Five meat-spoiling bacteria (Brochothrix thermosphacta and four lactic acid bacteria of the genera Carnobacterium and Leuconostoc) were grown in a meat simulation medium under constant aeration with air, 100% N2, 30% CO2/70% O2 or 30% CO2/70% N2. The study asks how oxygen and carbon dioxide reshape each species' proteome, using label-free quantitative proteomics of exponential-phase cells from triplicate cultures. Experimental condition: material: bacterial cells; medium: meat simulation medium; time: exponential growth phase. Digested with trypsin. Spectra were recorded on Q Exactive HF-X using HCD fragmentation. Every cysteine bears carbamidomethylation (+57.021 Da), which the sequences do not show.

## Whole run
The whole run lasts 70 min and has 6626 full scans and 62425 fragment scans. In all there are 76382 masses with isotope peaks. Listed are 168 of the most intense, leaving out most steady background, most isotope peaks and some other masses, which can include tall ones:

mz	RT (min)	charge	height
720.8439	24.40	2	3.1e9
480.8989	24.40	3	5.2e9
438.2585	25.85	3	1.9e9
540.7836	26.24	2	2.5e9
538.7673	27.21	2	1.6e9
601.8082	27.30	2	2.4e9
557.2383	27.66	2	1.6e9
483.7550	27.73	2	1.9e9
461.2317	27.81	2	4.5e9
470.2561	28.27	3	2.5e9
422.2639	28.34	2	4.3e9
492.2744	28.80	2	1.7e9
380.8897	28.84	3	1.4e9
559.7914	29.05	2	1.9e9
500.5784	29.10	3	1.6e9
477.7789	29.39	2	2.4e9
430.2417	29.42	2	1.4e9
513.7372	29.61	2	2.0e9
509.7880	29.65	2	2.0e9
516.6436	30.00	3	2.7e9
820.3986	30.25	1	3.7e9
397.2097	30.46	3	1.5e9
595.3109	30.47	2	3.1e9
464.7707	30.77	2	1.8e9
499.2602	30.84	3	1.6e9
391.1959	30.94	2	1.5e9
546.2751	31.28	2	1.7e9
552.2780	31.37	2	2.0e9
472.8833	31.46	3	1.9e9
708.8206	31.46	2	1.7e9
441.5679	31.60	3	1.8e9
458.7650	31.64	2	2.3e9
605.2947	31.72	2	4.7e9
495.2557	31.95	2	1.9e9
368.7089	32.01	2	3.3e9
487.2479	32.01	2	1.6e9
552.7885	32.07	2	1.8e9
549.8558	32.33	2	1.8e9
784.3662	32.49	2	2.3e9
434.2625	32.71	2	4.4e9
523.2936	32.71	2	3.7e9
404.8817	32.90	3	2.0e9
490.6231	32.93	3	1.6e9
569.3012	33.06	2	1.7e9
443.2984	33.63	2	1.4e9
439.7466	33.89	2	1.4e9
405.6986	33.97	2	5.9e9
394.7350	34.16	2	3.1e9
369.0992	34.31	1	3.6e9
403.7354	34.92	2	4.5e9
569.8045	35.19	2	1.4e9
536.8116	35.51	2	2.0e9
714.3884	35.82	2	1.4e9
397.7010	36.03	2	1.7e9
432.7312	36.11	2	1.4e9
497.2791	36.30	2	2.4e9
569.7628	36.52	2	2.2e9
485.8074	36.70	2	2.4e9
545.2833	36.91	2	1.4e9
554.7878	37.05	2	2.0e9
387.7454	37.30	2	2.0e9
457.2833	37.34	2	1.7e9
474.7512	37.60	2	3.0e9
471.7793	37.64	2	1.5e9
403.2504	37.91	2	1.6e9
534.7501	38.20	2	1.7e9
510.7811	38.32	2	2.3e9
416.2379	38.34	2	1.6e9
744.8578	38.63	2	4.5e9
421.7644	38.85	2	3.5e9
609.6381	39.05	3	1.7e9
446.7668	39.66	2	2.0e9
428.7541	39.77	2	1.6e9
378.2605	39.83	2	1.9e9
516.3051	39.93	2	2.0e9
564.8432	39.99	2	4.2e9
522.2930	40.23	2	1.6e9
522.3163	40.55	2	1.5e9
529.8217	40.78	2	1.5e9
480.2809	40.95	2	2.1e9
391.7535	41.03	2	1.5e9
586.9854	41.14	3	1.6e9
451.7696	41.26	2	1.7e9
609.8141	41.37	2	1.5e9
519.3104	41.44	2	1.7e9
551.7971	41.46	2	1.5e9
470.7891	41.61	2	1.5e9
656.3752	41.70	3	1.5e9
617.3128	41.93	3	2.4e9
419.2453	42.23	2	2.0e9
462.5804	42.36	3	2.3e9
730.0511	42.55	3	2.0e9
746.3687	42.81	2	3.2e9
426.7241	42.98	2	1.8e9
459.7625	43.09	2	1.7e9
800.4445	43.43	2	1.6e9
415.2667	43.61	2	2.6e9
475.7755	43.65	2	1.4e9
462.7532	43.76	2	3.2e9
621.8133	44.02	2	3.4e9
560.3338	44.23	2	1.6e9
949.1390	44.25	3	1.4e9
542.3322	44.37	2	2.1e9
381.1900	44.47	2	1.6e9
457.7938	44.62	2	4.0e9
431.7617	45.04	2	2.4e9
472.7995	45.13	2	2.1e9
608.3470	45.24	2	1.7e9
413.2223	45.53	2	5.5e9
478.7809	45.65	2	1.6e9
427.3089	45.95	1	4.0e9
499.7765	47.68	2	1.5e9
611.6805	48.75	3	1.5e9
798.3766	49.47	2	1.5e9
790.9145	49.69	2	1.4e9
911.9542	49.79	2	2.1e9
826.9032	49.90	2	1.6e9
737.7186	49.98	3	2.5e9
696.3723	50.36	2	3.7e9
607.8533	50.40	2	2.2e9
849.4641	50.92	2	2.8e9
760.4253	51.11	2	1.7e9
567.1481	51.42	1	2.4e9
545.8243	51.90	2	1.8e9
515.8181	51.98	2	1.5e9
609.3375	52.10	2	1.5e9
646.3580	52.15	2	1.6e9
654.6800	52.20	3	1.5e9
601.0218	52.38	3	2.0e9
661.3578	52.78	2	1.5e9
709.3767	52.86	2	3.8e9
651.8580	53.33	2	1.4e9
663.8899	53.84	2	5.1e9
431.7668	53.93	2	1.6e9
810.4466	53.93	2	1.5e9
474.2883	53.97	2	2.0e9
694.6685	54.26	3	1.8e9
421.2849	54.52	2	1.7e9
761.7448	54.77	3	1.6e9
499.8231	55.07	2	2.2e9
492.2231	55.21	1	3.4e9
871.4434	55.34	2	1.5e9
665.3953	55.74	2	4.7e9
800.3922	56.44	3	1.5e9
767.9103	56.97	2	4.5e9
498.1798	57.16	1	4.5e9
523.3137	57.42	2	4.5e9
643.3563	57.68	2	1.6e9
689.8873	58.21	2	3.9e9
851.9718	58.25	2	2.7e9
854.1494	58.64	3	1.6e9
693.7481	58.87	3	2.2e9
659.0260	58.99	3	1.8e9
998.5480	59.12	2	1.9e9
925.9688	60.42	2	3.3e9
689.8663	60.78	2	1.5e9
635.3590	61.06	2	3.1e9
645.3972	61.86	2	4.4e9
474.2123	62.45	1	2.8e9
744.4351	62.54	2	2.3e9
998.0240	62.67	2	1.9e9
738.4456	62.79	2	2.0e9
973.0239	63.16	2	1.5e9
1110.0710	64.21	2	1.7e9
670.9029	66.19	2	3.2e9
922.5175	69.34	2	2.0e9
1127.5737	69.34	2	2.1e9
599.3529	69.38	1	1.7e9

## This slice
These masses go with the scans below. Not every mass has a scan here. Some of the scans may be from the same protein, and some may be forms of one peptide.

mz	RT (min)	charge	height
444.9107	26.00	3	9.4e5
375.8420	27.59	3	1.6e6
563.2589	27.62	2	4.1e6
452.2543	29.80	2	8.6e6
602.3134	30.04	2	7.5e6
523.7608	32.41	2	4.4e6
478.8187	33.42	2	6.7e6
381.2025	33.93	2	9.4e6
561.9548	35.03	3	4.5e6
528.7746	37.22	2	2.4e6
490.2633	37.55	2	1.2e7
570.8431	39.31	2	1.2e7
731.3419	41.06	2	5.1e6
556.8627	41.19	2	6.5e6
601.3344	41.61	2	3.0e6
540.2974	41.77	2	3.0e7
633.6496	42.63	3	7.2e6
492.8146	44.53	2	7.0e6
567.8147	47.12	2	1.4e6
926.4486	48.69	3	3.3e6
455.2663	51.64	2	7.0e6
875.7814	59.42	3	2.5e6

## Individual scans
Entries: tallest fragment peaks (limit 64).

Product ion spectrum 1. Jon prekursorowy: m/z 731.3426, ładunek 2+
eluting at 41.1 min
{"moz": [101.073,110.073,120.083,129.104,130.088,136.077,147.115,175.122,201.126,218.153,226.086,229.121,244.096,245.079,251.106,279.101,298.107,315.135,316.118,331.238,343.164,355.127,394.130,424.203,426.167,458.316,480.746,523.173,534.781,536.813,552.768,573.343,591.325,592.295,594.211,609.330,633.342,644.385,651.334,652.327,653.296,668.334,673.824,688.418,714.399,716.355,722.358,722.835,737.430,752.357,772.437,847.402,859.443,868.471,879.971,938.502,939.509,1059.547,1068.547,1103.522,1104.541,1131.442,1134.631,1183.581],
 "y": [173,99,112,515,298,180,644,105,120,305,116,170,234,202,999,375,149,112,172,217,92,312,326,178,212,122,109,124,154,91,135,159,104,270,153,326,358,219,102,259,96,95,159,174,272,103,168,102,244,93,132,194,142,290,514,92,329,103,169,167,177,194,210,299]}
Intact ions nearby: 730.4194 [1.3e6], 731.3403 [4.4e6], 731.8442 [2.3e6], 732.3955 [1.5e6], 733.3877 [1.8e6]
Ions assigned:
y1 147.115
y2 218.153
y3 331.238
y5 609.330
y6 737.430
y7 868.471
y8 939.509
y9 1068.547
y9++ 534.781
y10 1183.581
y10++ 592.295
y11++ 673.824
b2 279.101
b3 394.130
b4 523.173
b5 594.211
b9 1131.442
y1-H2O 129.104
y1-NH3 130.088
y2-NH3 201.126
y5-H2O 591.325
a2 251.106
DL internal 229.121
DE internal 245.079
DEA-H2O internal 298.107
DEA internal 316.118
imm. Y 136.077
Rank 1: DYDEAMKYDLAK (confidence 99%)
From: Transglycosylase domain-containing protein (RAK27_06790, A0AAW9JXX1)
Likely co-fragmented peptide: TCIHPTHIVPVNSQYVISK/3 at m/z 731.73, with b7 847.402, y8 938.502, b9 1059.547, y10 1134.631

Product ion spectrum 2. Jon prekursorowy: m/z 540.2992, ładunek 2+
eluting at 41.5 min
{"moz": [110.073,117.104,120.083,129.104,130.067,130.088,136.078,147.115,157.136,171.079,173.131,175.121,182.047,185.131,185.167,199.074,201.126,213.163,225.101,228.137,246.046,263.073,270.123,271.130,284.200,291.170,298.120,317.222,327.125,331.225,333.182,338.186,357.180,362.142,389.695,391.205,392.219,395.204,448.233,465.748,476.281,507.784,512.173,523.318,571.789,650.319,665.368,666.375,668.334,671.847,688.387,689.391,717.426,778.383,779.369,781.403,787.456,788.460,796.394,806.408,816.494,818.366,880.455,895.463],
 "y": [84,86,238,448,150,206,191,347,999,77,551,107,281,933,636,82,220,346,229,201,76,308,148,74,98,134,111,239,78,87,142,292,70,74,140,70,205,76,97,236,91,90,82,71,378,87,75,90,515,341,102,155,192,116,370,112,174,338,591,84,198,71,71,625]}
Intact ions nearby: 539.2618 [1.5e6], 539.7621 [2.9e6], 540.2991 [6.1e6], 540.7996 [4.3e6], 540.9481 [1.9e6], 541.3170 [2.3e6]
Ions assigned:
y1 147.115
y3 291.170
y4 392.219
y6 668.334
y7 796.394
y8 895.463
y8++ 448.233
b2 185.131
b3 284.200
y1-H2O 129.104
y1-NH3 130.088
y6-H2O 650.319
y7-H2O 778.383
y7-NH3 779.369
y7-H2O++ 389.695
a2 157.136
LV-CO internal 185.167
LV internal 213.163
VQ internal 228.137
VQE internal 357.180
imm. F 120.083
Rank 1: ALVQEFTGSK (confidence 99%)
From: Transglycosylase domain-containing protein (RAK27_06790, A0AAW9JXX1)

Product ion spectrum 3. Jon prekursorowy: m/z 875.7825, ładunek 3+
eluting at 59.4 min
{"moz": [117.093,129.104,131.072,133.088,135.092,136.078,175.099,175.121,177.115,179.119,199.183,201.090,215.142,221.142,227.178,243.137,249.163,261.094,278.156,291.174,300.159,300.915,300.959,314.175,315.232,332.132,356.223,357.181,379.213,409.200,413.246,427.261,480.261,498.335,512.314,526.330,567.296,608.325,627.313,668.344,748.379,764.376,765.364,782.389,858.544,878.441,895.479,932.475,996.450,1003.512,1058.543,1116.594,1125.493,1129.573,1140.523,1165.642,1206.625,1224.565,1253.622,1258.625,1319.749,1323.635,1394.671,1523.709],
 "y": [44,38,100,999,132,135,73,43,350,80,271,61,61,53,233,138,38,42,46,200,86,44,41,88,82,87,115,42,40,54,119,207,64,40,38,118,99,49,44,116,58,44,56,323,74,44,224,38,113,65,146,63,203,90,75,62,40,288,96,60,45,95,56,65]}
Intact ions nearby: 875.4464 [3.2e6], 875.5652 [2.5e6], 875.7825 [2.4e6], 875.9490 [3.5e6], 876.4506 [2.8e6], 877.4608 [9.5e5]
Ions assigned:
y1 175.121
y3 379.213
y4 480.261
y5 567.296
y6 668.344
y7 782.389
y8 895.479
y9 1058.543
y10 1129.573
y11 1258.625
b2 243.137
b3 357.181
b10 1253.622
b10++ 627.313
b12++ 748.379
y7-H2O 764.376
y7-NH3 765.364
a2 215.142
LEA internal 314.175
EIL internal 356.223
ILEA internal 427.261
imm. Y 136.078
Rank 1: LENYFTKDEILEAYLNTSTFGR picked at isotope +1 (confidence 99%)
From: Transglycosylase domain-containing protein (RAK27_06790, A0AAW9JXX1)

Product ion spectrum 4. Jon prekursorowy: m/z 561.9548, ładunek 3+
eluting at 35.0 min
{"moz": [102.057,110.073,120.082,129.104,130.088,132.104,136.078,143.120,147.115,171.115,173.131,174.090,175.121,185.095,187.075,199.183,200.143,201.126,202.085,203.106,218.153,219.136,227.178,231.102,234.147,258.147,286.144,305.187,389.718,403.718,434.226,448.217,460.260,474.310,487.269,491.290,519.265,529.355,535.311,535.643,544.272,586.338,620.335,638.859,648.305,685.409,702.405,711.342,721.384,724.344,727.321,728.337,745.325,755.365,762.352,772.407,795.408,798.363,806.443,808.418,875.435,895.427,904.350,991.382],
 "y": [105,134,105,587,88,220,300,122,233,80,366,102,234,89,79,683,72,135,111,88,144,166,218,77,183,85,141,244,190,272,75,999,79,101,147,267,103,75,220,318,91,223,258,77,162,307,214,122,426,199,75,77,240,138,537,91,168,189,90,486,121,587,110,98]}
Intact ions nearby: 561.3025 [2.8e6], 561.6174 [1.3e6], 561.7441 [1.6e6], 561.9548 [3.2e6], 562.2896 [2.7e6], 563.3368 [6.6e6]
Ions assigned:
y1 147.115
y2 234.147
y3 305.187
y5 491.290
y6 620.335
y7 721.384
y8 808.418
b4 519.265
b5 648.305
b6 762.352
b7 875.435
y1-H2O 129.104
y1-NH3 130.088
b6-NH3 745.325
SVA internal 258.147
imm. E 102.057
imm. F 120.082
Rank 1: KQFDENLSTESVASK picked at isotope +1 (confidence 99%)
From: Transglycosylase domain-containing protein (RAK27_06790, A0AAW9JXX1)

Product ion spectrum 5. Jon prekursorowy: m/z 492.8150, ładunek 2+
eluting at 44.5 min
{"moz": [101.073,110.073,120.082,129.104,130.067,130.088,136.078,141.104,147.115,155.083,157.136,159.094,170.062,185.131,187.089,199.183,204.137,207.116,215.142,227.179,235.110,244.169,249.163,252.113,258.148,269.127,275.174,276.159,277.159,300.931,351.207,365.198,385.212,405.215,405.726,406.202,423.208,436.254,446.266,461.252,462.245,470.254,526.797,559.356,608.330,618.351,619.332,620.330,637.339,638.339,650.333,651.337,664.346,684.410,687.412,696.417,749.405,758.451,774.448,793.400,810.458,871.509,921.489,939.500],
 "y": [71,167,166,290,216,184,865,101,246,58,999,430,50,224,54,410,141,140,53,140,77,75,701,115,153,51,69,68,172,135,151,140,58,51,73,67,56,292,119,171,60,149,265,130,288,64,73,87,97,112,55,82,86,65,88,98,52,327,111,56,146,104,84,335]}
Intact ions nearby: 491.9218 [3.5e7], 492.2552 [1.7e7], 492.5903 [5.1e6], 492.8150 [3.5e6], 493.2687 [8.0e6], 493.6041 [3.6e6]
Ions assigned:
y1 147.115
y2 275.174
y4++ 244.169
y6 687.412
y7 758.451
b2 227.179
y1-H2O 129.104
y1-NH3 130.088
y2-NH3 258.148
a2 199.183
imm. Q 101.073
Rank 1: LLAAELVQK (confidence 99%)
From: Peptidoglycan DD-metalloendopeptidase family protein (RAK27_05035, A0AAW9K439)
Likely co-fragmented peptide: INHLGDWGTQFGK/3 at m/z 491.59, with y2 204.137, y3 351.207, b3 365.198, y6 637.339, b6 650.333

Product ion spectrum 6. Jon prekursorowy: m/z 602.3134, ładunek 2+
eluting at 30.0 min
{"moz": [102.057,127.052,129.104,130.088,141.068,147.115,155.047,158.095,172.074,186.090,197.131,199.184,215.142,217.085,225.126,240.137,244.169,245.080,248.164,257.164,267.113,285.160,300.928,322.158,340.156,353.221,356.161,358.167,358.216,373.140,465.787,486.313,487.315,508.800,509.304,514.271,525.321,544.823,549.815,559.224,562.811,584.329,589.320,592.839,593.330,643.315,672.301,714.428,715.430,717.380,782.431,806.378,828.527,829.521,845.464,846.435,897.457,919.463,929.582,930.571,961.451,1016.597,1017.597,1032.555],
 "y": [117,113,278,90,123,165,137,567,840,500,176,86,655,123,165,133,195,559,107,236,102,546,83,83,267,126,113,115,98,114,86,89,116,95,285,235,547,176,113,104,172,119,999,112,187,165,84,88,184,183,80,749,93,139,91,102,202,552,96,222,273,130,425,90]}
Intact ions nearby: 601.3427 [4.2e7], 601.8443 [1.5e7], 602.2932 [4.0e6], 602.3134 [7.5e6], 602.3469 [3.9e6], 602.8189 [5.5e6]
Ions assigned:
y1 147.115
y2 248.164
y4 514.271
y5 643.315
y5++ 322.158
y6 806.378
y7 919.463
y8 1032.555
b2 172.074
b3 285.160
y1-H2O 129.104
y1-NH3 130.088
b2-NH3 155.047
a3 257.164
YEHE internal 559.224
imm. E 102.057
Rank 1: GNIIYEHETK (confidence 99%)
From: Transglycosylase domain-containing protein (RAK27_06790, A0AAW9JXX1)
Likely co-fragmented peptide: EIDEQPAVM(ox)R/2 at m/z 602.30, with b3 358.167, y5 589.320, y6 717.380, y8 961.451

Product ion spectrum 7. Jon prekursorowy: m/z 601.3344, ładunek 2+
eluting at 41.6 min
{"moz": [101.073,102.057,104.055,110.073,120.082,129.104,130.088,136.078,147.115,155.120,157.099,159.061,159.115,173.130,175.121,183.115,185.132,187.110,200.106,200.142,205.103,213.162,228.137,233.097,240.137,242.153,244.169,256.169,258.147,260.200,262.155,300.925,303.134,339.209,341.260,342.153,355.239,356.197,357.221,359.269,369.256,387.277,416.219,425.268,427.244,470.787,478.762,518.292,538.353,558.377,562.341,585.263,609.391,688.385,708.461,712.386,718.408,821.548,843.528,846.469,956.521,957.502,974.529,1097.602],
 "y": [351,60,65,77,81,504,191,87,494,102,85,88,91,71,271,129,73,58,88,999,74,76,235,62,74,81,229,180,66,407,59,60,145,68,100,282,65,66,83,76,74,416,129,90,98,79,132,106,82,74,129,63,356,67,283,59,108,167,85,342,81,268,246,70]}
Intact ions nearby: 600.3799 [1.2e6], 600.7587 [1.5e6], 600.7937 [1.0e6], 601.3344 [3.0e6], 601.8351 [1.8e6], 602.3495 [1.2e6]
Ions assigned:
y1 147.115
y2 260.200
y7 846.469
y8 974.529
b2 228.137
b3 356.197
y1-H2O 129.104
y1-NH3 130.088
y8-H2O 956.521
y8-NH3 957.502
y8-H2O++ 478.762
a2 200.142
imm. Q 101.073
imm. E 102.057
Rank 1: NIQEIESQIK (confidence 35%)

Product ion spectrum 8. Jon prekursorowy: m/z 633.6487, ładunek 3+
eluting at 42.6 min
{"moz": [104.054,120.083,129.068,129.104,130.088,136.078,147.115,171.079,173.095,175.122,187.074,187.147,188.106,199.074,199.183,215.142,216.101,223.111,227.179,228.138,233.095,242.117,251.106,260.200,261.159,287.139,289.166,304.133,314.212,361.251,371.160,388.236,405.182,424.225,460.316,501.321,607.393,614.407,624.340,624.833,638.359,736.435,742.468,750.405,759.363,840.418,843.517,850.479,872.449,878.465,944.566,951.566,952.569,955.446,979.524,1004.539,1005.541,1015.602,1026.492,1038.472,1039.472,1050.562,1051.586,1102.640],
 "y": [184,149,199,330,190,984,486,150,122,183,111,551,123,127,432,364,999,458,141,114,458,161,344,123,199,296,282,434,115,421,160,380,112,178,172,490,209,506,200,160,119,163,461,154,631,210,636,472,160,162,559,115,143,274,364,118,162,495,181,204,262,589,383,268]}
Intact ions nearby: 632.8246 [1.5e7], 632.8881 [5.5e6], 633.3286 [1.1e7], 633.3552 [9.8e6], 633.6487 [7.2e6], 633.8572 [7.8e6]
Ions assigned:
y1 147.115
y2 261.159
y3 424.225
y5 638.359
y7 840.418
y8 955.446
y9 1026.492
b7 759.363
b8 872.449
y1-H2O 129.104
y1-NH3 130.088
imm. Y 136.078
Rank 1: DKLTDADIADSDTLYNK picked at isotope +1 (confidence 99%)
From: Transglycosylase domain-containing protein (RAK27_06790, A0AAW9JXX1)

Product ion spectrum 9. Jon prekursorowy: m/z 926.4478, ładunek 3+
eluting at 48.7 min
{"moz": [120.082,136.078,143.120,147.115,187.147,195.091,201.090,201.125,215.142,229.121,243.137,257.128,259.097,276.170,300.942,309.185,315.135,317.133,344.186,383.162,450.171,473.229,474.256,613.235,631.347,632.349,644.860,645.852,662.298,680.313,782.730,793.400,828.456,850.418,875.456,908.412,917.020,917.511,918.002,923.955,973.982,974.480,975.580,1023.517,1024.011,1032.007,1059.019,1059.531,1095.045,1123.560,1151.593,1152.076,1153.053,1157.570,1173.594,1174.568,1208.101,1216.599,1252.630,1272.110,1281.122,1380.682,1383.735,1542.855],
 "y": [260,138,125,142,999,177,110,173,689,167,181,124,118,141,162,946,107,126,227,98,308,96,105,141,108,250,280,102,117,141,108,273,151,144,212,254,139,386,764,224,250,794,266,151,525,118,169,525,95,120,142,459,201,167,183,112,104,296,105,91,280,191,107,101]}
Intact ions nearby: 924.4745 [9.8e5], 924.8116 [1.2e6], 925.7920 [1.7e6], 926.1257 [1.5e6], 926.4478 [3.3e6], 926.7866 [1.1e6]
Ions assigned:
y1 147.115
y4 474.256
y7 828.456
y17++ 923.955
y19++ 1032.007
y22++ 1173.594
b2 229.121
y23-H2O++ 1208.101
a2 201.125
Rank 1: VEDSPSVESESAMSLTDIAPKEPTEK picked at isotope +1 (confidence 65%)
From: Transglycosylase domain-containing protein (RAK27_06790, A0AAW9JXX1), if the peptide is right

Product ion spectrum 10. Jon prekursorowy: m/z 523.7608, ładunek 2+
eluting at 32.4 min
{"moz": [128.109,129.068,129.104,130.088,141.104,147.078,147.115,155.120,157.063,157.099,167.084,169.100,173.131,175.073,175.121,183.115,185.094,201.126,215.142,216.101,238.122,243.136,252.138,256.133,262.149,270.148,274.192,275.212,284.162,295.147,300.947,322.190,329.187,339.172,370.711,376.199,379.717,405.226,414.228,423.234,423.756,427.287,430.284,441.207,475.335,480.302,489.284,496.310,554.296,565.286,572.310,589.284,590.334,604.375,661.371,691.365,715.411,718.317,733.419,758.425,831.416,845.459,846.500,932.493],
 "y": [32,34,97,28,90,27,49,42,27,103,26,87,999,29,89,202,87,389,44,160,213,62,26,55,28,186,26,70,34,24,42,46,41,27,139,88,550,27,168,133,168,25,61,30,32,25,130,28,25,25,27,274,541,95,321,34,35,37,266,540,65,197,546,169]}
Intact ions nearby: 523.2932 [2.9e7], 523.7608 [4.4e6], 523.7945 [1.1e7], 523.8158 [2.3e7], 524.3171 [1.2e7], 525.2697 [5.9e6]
Ions assigned: -
Rank 1: no reliable match

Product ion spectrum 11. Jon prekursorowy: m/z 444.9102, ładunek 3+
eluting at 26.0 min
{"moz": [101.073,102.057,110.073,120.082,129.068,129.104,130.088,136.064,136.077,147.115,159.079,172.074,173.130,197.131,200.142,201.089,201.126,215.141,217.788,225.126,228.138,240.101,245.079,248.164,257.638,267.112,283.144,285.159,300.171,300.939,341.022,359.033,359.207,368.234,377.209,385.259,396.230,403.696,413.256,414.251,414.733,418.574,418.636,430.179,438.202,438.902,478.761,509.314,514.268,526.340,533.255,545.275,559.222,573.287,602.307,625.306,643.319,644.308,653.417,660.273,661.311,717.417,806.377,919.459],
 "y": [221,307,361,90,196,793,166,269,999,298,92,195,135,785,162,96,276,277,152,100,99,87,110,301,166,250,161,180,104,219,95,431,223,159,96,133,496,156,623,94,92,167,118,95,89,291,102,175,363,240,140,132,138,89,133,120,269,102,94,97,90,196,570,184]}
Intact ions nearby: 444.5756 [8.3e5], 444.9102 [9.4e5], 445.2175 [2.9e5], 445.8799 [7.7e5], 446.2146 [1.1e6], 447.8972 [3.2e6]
Ions assigned:
y1 147.115
y2 248.164
y3 377.209
y4 514.268
y4++ 257.638
y5 643.319
y6 806.377
y6++ 403.696
y7 919.459
y10++ 602.307
b3 300.171
b4 413.256
b5 526.340
y1-H2O 129.104
y1-NH3 130.088
y5-H2O 625.306
b3-NH3 283.144
b4-NH3 396.230
b5-NH3 509.314
a4 385.259
precursor-NH3+++ 438.902
GN internal 172.074
NI-CO internal 200.142
NI internal 228.138
EH internal 267.112
GNI internal 285.159
YEH internal 430.179
YEHE internal 559.222
imm. E 102.057
imm. H 110.073
imm. Y 136.077
Rank 1: KGNIIYEHETK picked at isotope +1 (confidence 99%)
From: Transglycosylase domain-containing protein (RAK27_06790, A0AAW9JXX1)

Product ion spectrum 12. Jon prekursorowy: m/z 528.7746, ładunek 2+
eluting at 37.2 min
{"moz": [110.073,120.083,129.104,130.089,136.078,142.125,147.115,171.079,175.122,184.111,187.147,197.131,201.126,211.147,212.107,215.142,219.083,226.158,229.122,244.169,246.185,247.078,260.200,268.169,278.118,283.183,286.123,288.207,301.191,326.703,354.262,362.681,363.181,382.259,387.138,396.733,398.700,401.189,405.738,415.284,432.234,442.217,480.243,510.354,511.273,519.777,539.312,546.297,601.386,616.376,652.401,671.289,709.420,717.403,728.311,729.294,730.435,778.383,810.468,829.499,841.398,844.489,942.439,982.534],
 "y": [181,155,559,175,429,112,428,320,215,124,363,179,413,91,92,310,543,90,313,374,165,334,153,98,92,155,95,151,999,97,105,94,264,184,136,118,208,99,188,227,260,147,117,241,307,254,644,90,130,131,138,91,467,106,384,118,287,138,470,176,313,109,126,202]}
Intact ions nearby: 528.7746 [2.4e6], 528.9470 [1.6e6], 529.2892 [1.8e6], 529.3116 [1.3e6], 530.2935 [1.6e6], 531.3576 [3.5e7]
Ions assigned:
y1 175.122
y2 288.207
y5 539.312
y6 652.401
y6++ 326.703
y7 709.420
y8 810.468
y8++ 405.738
b2 247.078
y8-H2O++ 396.733
b4-H2O 387.138
a2 219.083
imm. H 110.073
Rank 1: DMTGLGGHLR (confidence 99%)
From: Bax inhibitor-1/YccA family protein (RAK27_03045, A0AAW9JMJ3)

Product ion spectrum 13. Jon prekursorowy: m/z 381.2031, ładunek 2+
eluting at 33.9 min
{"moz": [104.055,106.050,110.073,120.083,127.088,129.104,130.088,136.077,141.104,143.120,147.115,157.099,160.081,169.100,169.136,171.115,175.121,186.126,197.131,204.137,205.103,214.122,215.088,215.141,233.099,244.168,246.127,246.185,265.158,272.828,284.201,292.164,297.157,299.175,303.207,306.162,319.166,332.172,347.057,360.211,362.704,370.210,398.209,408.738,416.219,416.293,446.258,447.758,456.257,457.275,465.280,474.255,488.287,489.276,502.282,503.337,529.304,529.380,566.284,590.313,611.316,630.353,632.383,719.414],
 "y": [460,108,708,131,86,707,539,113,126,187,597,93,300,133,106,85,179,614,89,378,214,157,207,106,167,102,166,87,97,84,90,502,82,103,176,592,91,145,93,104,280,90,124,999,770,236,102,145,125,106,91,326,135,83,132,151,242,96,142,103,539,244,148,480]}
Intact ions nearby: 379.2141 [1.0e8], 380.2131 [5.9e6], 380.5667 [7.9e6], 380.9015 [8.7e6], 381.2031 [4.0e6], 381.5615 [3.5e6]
Ions assigned:
y1 147.115
y2 204.137
y3 319.166
y4 416.219
y5 529.304
y5++ 265.158
y6 630.353
b2 233.099
y1-H2O 129.104
y1-NH3 130.088
y2-H2O 186.126
y4-H2O 398.209
b2-H2O 215.088
a2 205.103
imm. M 104.055
Rank 1: MTLPDGK (confidence 99%)
From: Transglycosylase domain-containing protein (RAK27_06790, A0AAW9JXX1)
Likely co-fragmented peptide: RVMSHLLGVK/3 at m/z 380.57, with y2 246.185, y3 303.207, y4 416.293, b4 474.255, y5 529.380, b5 611.316

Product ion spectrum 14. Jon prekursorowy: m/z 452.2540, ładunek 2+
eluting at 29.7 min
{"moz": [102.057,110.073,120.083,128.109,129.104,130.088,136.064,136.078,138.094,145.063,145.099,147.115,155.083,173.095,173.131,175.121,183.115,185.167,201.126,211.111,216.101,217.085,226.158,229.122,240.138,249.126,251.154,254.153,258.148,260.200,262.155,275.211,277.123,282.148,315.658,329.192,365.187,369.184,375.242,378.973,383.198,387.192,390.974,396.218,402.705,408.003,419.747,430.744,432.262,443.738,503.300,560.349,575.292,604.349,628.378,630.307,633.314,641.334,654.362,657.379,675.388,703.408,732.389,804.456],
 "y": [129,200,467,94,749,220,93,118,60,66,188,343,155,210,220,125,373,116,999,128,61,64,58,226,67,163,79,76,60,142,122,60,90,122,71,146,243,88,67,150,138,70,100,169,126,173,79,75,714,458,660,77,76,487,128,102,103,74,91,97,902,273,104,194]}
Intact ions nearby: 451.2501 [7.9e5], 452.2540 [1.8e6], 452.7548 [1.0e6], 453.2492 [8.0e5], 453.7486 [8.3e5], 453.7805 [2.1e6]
Ions assigned:
y1 175.121
y2 262.155
y3 375.242
y4 432.262
y5 503.300
y6 604.349
y7 675.388
b2 229.122
y7-H2O 657.379
y7-H2O++ 329.192
b2-H2O 211.111
b3-H2O 282.148
b4-H2O 383.198
a1 102.057
a2 201.126
precursor-NH3++ 443.738
AT-CO internal 145.099
AT-H2O internal 155.083
AT internal 173.095
GLS-H2O internal 240.138
GLS internal 258.148
Rank 1: EVATAGLSR (confidence 99%)
From: Bax inhibitor-1/YccA family protein (RAK27_03045, A0AAW9JMJ3)

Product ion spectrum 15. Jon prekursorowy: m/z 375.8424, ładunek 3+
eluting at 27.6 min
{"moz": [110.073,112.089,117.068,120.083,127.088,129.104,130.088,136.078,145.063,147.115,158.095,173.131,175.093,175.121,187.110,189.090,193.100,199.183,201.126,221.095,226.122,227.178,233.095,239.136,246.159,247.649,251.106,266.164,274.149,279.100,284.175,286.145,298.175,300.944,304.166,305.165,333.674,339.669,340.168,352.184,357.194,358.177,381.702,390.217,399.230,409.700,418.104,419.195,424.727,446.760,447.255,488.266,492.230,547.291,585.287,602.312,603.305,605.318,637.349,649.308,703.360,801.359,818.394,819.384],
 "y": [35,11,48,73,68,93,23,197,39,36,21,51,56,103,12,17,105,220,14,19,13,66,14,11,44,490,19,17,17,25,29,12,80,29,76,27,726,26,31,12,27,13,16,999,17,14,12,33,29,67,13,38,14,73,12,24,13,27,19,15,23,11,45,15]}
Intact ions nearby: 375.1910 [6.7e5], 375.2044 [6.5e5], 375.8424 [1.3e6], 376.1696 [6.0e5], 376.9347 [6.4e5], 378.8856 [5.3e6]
Ions assigned:
y1 147.115
y2 284.175
y4 488.266
y5 602.312
y6 703.360
y6++ 352.184
y7 818.394
y7++ 409.700
b2 145.063
y1-H2O 129.104
y1-NH3 130.088
y2-H2O 266.164
y5-NH3 585.287
y7-NH3 801.359
a2 117.068
imm. H 110.073
imm. F 120.083
imm. Y 136.078
Rank 1: SGYDTNGFHK (confidence 90%)
From: Peptidoglycan DD-metalloendopeptidase family protein (RAK27_05035, A0AAW9K439)

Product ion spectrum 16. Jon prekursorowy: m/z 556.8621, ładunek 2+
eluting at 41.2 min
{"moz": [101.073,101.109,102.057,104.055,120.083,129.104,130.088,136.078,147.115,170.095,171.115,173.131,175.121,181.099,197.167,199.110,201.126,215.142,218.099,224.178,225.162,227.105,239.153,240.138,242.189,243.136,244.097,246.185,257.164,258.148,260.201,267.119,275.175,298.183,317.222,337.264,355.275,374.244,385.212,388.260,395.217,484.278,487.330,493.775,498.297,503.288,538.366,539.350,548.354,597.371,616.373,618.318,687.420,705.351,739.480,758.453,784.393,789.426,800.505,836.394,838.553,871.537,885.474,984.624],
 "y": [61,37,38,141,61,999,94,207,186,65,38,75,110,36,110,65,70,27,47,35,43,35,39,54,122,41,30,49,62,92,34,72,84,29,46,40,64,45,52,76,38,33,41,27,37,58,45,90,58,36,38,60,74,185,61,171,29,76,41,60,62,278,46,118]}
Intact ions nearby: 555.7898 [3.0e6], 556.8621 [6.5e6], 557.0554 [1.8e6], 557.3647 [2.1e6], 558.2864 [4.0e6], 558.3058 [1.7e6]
Against scan 5, this peptide measures about 128.09 Da heavier. The peaks in common include that scan's y1, y2 and y7. Shifted by that mass: scan 5's b2 to 355.275 (b3 here).
Ions assigned:
y1 147.115
y2 275.175
y3 374.244
y4 487.330
y5 616.373
y7 758.453
y8 871.537
y9 984.624
b2 242.189
b3 355.275
b7 739.480
b8 838.553
y1-H2O 129.104
y1-NH3 130.088
y2-H2O 257.164
y2-NH3 258.148
b2-H2O 224.178
b2-NH3 225.162
b3-H2O 337.264
a1 101.109
precursor-NH3++ 548.354
LAAE internal 385.212
imm. Q 101.073
imm. E 102.057
Rank 1: KLLAAELVQK (confidence 99%)
From: Peptidoglycan DD-metalloendopeptidase family protein (RAK27_05035, A0AAW9K439)
Likely co-fragmented peptide: IKLETSYQKPTVMSDDAGLK/4 at m/z 556.80, with y2 260.201, y3 317.222, y4 388.260, y5 503.288, y6 618.318, y7 705.351, y8 836.394

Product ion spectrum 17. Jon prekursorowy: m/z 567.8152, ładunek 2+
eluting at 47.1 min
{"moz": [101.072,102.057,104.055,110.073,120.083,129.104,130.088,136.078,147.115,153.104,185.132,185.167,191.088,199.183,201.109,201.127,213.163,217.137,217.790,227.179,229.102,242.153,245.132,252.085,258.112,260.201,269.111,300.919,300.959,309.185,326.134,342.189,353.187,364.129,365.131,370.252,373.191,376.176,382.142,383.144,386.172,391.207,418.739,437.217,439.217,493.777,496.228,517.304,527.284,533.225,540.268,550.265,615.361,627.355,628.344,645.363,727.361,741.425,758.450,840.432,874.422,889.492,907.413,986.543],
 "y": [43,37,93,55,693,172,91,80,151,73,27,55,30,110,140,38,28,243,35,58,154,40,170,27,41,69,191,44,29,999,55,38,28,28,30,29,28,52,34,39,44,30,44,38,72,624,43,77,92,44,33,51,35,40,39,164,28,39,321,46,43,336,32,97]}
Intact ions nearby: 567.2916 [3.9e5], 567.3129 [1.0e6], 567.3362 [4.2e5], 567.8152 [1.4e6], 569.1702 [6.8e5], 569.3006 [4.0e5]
Ions assigned:
y1 147.115
y2 260.201
y4 517.304
y5 645.363
y6 758.450
y7 889.492
y8 986.543
y8++ 493.777
b2 245.132
b3 376.176
b7 874.422
y1-H2O 129.104
y1-NH3 130.088
y3-H2O 370.252
y5-H2O 627.355
y5-NH3 628.344
y6-NH3 741.425
a2 217.137
PM-CO internal 201.109
PM internal 229.102
IQ internal 242.153
QE internal 258.112
PMI internal 342.189
QEQ internal 386.172
imm. Q 101.072
imm. E 102.057
imm. M 104.055
imm. F 120.083
Rank 1: FPMIQEQIK picked at isotope +1 (confidence 99%)
From: Peptidoglycan DD-metalloendopeptidase family protein (RAK27_05035, A0AAW9K439)

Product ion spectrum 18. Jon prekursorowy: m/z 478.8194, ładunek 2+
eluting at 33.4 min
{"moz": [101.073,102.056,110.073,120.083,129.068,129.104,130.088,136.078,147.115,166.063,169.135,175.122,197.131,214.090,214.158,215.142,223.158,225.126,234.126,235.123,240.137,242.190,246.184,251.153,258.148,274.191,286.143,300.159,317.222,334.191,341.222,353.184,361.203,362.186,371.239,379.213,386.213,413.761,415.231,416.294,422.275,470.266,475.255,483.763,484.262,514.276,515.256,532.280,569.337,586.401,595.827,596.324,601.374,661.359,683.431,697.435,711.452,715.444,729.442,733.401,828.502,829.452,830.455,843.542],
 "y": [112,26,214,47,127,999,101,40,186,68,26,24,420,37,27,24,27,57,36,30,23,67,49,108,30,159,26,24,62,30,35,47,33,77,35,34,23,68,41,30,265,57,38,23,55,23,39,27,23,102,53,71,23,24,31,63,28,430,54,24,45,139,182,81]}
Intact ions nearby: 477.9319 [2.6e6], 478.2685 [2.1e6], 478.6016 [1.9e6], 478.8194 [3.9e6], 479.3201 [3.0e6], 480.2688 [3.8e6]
Ions assigned:
y1 147.115
y2 246.184
y3 317.222
y4 416.294
y6 586.401
y7 715.444
y8 843.542
y8++ 422.275
b2 242.190
b7 711.452
y1-H2O 129.104
y1-NH3 130.088
y7-H2O 697.435
y8-NH3++ 413.761
EGL internal 300.159
GLVA internal 341.222
imm. E 102.056
Rank 1: IKEGLVAVK (confidence 99%)
From: Peptidoglycan DD-metalloendopeptidase family protein (RAK27_05035, A0AAW9K439)

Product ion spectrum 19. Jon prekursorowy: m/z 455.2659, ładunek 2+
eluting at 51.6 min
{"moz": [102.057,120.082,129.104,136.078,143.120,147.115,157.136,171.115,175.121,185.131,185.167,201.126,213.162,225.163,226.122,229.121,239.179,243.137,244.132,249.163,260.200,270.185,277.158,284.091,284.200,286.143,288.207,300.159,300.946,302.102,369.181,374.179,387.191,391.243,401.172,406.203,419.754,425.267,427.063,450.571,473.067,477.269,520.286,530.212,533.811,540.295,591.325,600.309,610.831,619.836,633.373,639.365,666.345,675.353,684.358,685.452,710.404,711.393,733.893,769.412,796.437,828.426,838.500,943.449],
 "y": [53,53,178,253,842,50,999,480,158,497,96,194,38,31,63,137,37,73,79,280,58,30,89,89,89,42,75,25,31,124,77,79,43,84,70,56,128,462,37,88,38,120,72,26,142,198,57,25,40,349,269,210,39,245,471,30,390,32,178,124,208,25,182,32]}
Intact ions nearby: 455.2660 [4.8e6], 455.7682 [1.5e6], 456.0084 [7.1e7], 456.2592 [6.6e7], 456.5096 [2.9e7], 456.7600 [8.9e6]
Ions assigned:
y1 147.115
y2 260.200
y3 391.243
y4 520.286
y5 633.373
y6 796.437
b2 277.158
y1-H2O 129.104
a2 249.163
imm. E 102.057
imm. Y 136.078
Rank 1: IYLEMLK (confidence 90%)
From: Transglycosylase domain-containing protein (RAK27_06790, A0AAW9JXX1)

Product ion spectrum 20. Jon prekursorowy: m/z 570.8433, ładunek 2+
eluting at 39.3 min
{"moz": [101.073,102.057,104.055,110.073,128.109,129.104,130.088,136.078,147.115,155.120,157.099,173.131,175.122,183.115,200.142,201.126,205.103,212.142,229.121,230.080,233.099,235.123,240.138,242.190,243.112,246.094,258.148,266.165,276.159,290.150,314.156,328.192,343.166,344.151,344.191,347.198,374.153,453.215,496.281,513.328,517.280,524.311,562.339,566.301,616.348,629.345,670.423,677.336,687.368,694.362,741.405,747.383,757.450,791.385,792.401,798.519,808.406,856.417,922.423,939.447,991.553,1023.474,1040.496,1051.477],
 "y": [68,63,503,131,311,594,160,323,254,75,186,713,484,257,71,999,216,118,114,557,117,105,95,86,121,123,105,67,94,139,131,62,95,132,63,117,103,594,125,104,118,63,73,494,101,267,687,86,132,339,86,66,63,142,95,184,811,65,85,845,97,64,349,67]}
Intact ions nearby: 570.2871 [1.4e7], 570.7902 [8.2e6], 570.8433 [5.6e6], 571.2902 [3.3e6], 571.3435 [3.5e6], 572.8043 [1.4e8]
Ions assigned:
y1 147.115
y2 276.159
y3 347.198
y6 670.423
y7 798.519
y9++ 513.328
b2 230.080
b3 343.166
y1-H2O 129.104
y1-NH3 130.088
y2-H2O 258.148
imm. E 102.057
Rank 1: DNLKPLLAEK (confidence 99%)
From: Peptidoglycan DD-metalloendopeptidase family protein (RAK27_05035, A0AAW9K439)
Likely co-fragmented peptide: VTMNQIYDR/2 at m/z 570.29, with y1 175.122, b2 201.126, y2 290.150, y3 453.215, y4 566.301, y5 694.362, y6 808.406, y7 939.447, y8 1040.496

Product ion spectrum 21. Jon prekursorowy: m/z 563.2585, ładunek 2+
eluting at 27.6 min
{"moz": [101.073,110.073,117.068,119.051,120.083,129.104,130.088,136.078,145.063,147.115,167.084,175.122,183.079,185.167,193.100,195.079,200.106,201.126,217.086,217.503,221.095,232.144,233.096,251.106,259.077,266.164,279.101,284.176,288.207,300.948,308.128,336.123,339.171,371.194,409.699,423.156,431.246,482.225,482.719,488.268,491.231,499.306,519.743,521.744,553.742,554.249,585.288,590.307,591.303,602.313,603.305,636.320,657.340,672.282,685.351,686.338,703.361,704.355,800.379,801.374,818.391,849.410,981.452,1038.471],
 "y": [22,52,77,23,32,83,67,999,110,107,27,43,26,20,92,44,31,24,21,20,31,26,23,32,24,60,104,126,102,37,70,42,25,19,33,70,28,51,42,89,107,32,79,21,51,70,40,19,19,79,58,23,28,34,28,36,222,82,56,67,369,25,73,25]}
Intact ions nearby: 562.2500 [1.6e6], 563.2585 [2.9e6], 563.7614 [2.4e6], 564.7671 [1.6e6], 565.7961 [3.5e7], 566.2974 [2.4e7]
Same neutral mass as scan 15, at another charge and at about the same time. Shared peaks include scan 15's b2, y1, y2, y4, y5, y6, y7 and y7++.
Ions assigned:
y1 147.115
y2 284.176
y3 431.246
y4 488.268
y5 602.313
y6 703.361
y7 818.391
y7++ 409.699
y8 981.452
y8++ 491.231
y9 1038.471
y9++ 519.743
b2 145.063
b3 308.128
b4 423.156
y1-H2O 129.104
y1-NH3 130.088
y2-H2O 266.164
y5-NH3 585.288
y6-H2O 685.351
y6-NH3 686.338
y7-H2O 800.379
y8-H2O++ 482.225
y8-NH3++ 482.719
a2 117.068
precursor-H2O++ 554.249
GY-CO internal 193.100
DT internal 217.086
GY internal 221.095
YD-CO internal 251.106
YD internal 279.101
GYD internal 336.123
imm. H 110.073
imm. F 120.083
imm. Y 136.078
Rank 1: SGYDTNGFHK (confidence 99%)
From: Peptidoglycan DD-metalloendopeptidase family protein (RAK27_05035, A0AAW9K439)

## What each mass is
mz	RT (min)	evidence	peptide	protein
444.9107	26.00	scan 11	KGNIIYEHETK picked at isotope +1	Transglycosylase domain-containing protein (A0AAW9JXX1)
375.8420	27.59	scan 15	SGYDTNGFHK	Peptidoglycan DD-metalloendopeptidase family protein (A0AAW9K439)
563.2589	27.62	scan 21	SGYDTNGFHK	Peptidoglycan DD-metalloendopeptidase family protein (A0AAW9K439)
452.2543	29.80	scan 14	EVATAGLSR	Bax inhibitor-1/YccA family protein (A0AAW9JMJ3)
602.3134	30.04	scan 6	GNIIYEHETK	Transglycosylase domain-containing protein (A0AAW9JXX1)
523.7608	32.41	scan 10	unknown	-
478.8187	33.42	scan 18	IKEGLVAVK	Peptidoglycan DD-metalloendopeptidase family protein (A0AAW9K439)
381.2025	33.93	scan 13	MTLPDGK	Transglycosylase domain-containing protein (A0AAW9JXX1)
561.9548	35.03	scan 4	KQFDENLSTESVASK picked at isotope +1	Transglycosylase domain-containing protein (A0AAW9JXX1)
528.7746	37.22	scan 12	DMTGLGGHLR	Bax inhibitor-1/YccA family protein (A0AAW9JMJ3)
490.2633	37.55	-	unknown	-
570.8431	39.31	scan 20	DNLKPLLAEK	Peptidoglycan DD-metalloendopeptidase family protein (A0AAW9K439)
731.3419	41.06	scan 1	DYDEAMKYDLAK	Transglycosylase domain-containing protein (A0AAW9JXX1)
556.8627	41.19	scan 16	KLLAAELVQK	Peptidoglycan DD-metalloendopeptidase family protein (A0AAW9K439)
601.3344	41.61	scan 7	NIQEIESQIK (only a guess)	-
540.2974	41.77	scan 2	ALVQEFTGSK	Transglycosylase domain-containing protein (A0AAW9JXX1)
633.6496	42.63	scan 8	DKLTDADIADSDTLYNK picked at isotope +1	Transglycosylase domain-containing protein (A0AAW9JXX1)
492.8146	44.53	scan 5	LLAAELVQK	Peptidoglycan DD-metalloendopeptidase family protein (A0AAW9K439)
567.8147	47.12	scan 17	FPMIQEQIK picked at isotope +1	Peptidoglycan DD-metalloendopeptidase family protein (A0AAW9K439)
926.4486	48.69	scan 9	VEDSPSVESESAMSLTDIAPKEPTEK picked at isotope +1 (uncertain)	Transglycosylase domain-containing protein (A0AAW9JXX1), if the peptide is right
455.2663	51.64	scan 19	IYLEMLK	Transglycosylase domain-containing protein (A0AAW9JXX1)
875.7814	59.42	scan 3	LENYFTKDEILEAYLNTSTFGR picked at isotope +1	Transglycosylase domain-containing protein (A0AAW9JXX1)

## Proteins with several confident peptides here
- Scans 1, 2, 3, 4, 6, 8, 11, 13 and 19: 9 peptides of Transglycosylase domain-containing protein (RAK27_06790, A0AAW9JXX1). These scans cover residues 96-110, 348-357, 394-415, 495-506, 543-559, 739-745, 815-825 and 966-972 of its 1100 residues. Scan 9 may belong here too.
- Scans 5, 15, 16, 17, 18, 20 and 21: 6 peptides of Peptidoglycan DD-metalloendopeptidase family protein (RAK27_05035, A0AAW9K439). These scans cover residues 85-93, 100-109, 140-148, 155-164 and 255-264 of its 378 residues.
- Scans 12 and 14: 2 peptides of Bax inhibitor-1/YccA family protein (RAK27_03045, A0AAW9JMJ3). These scans cover residues 7-15 and 133-142 of its 231 residues.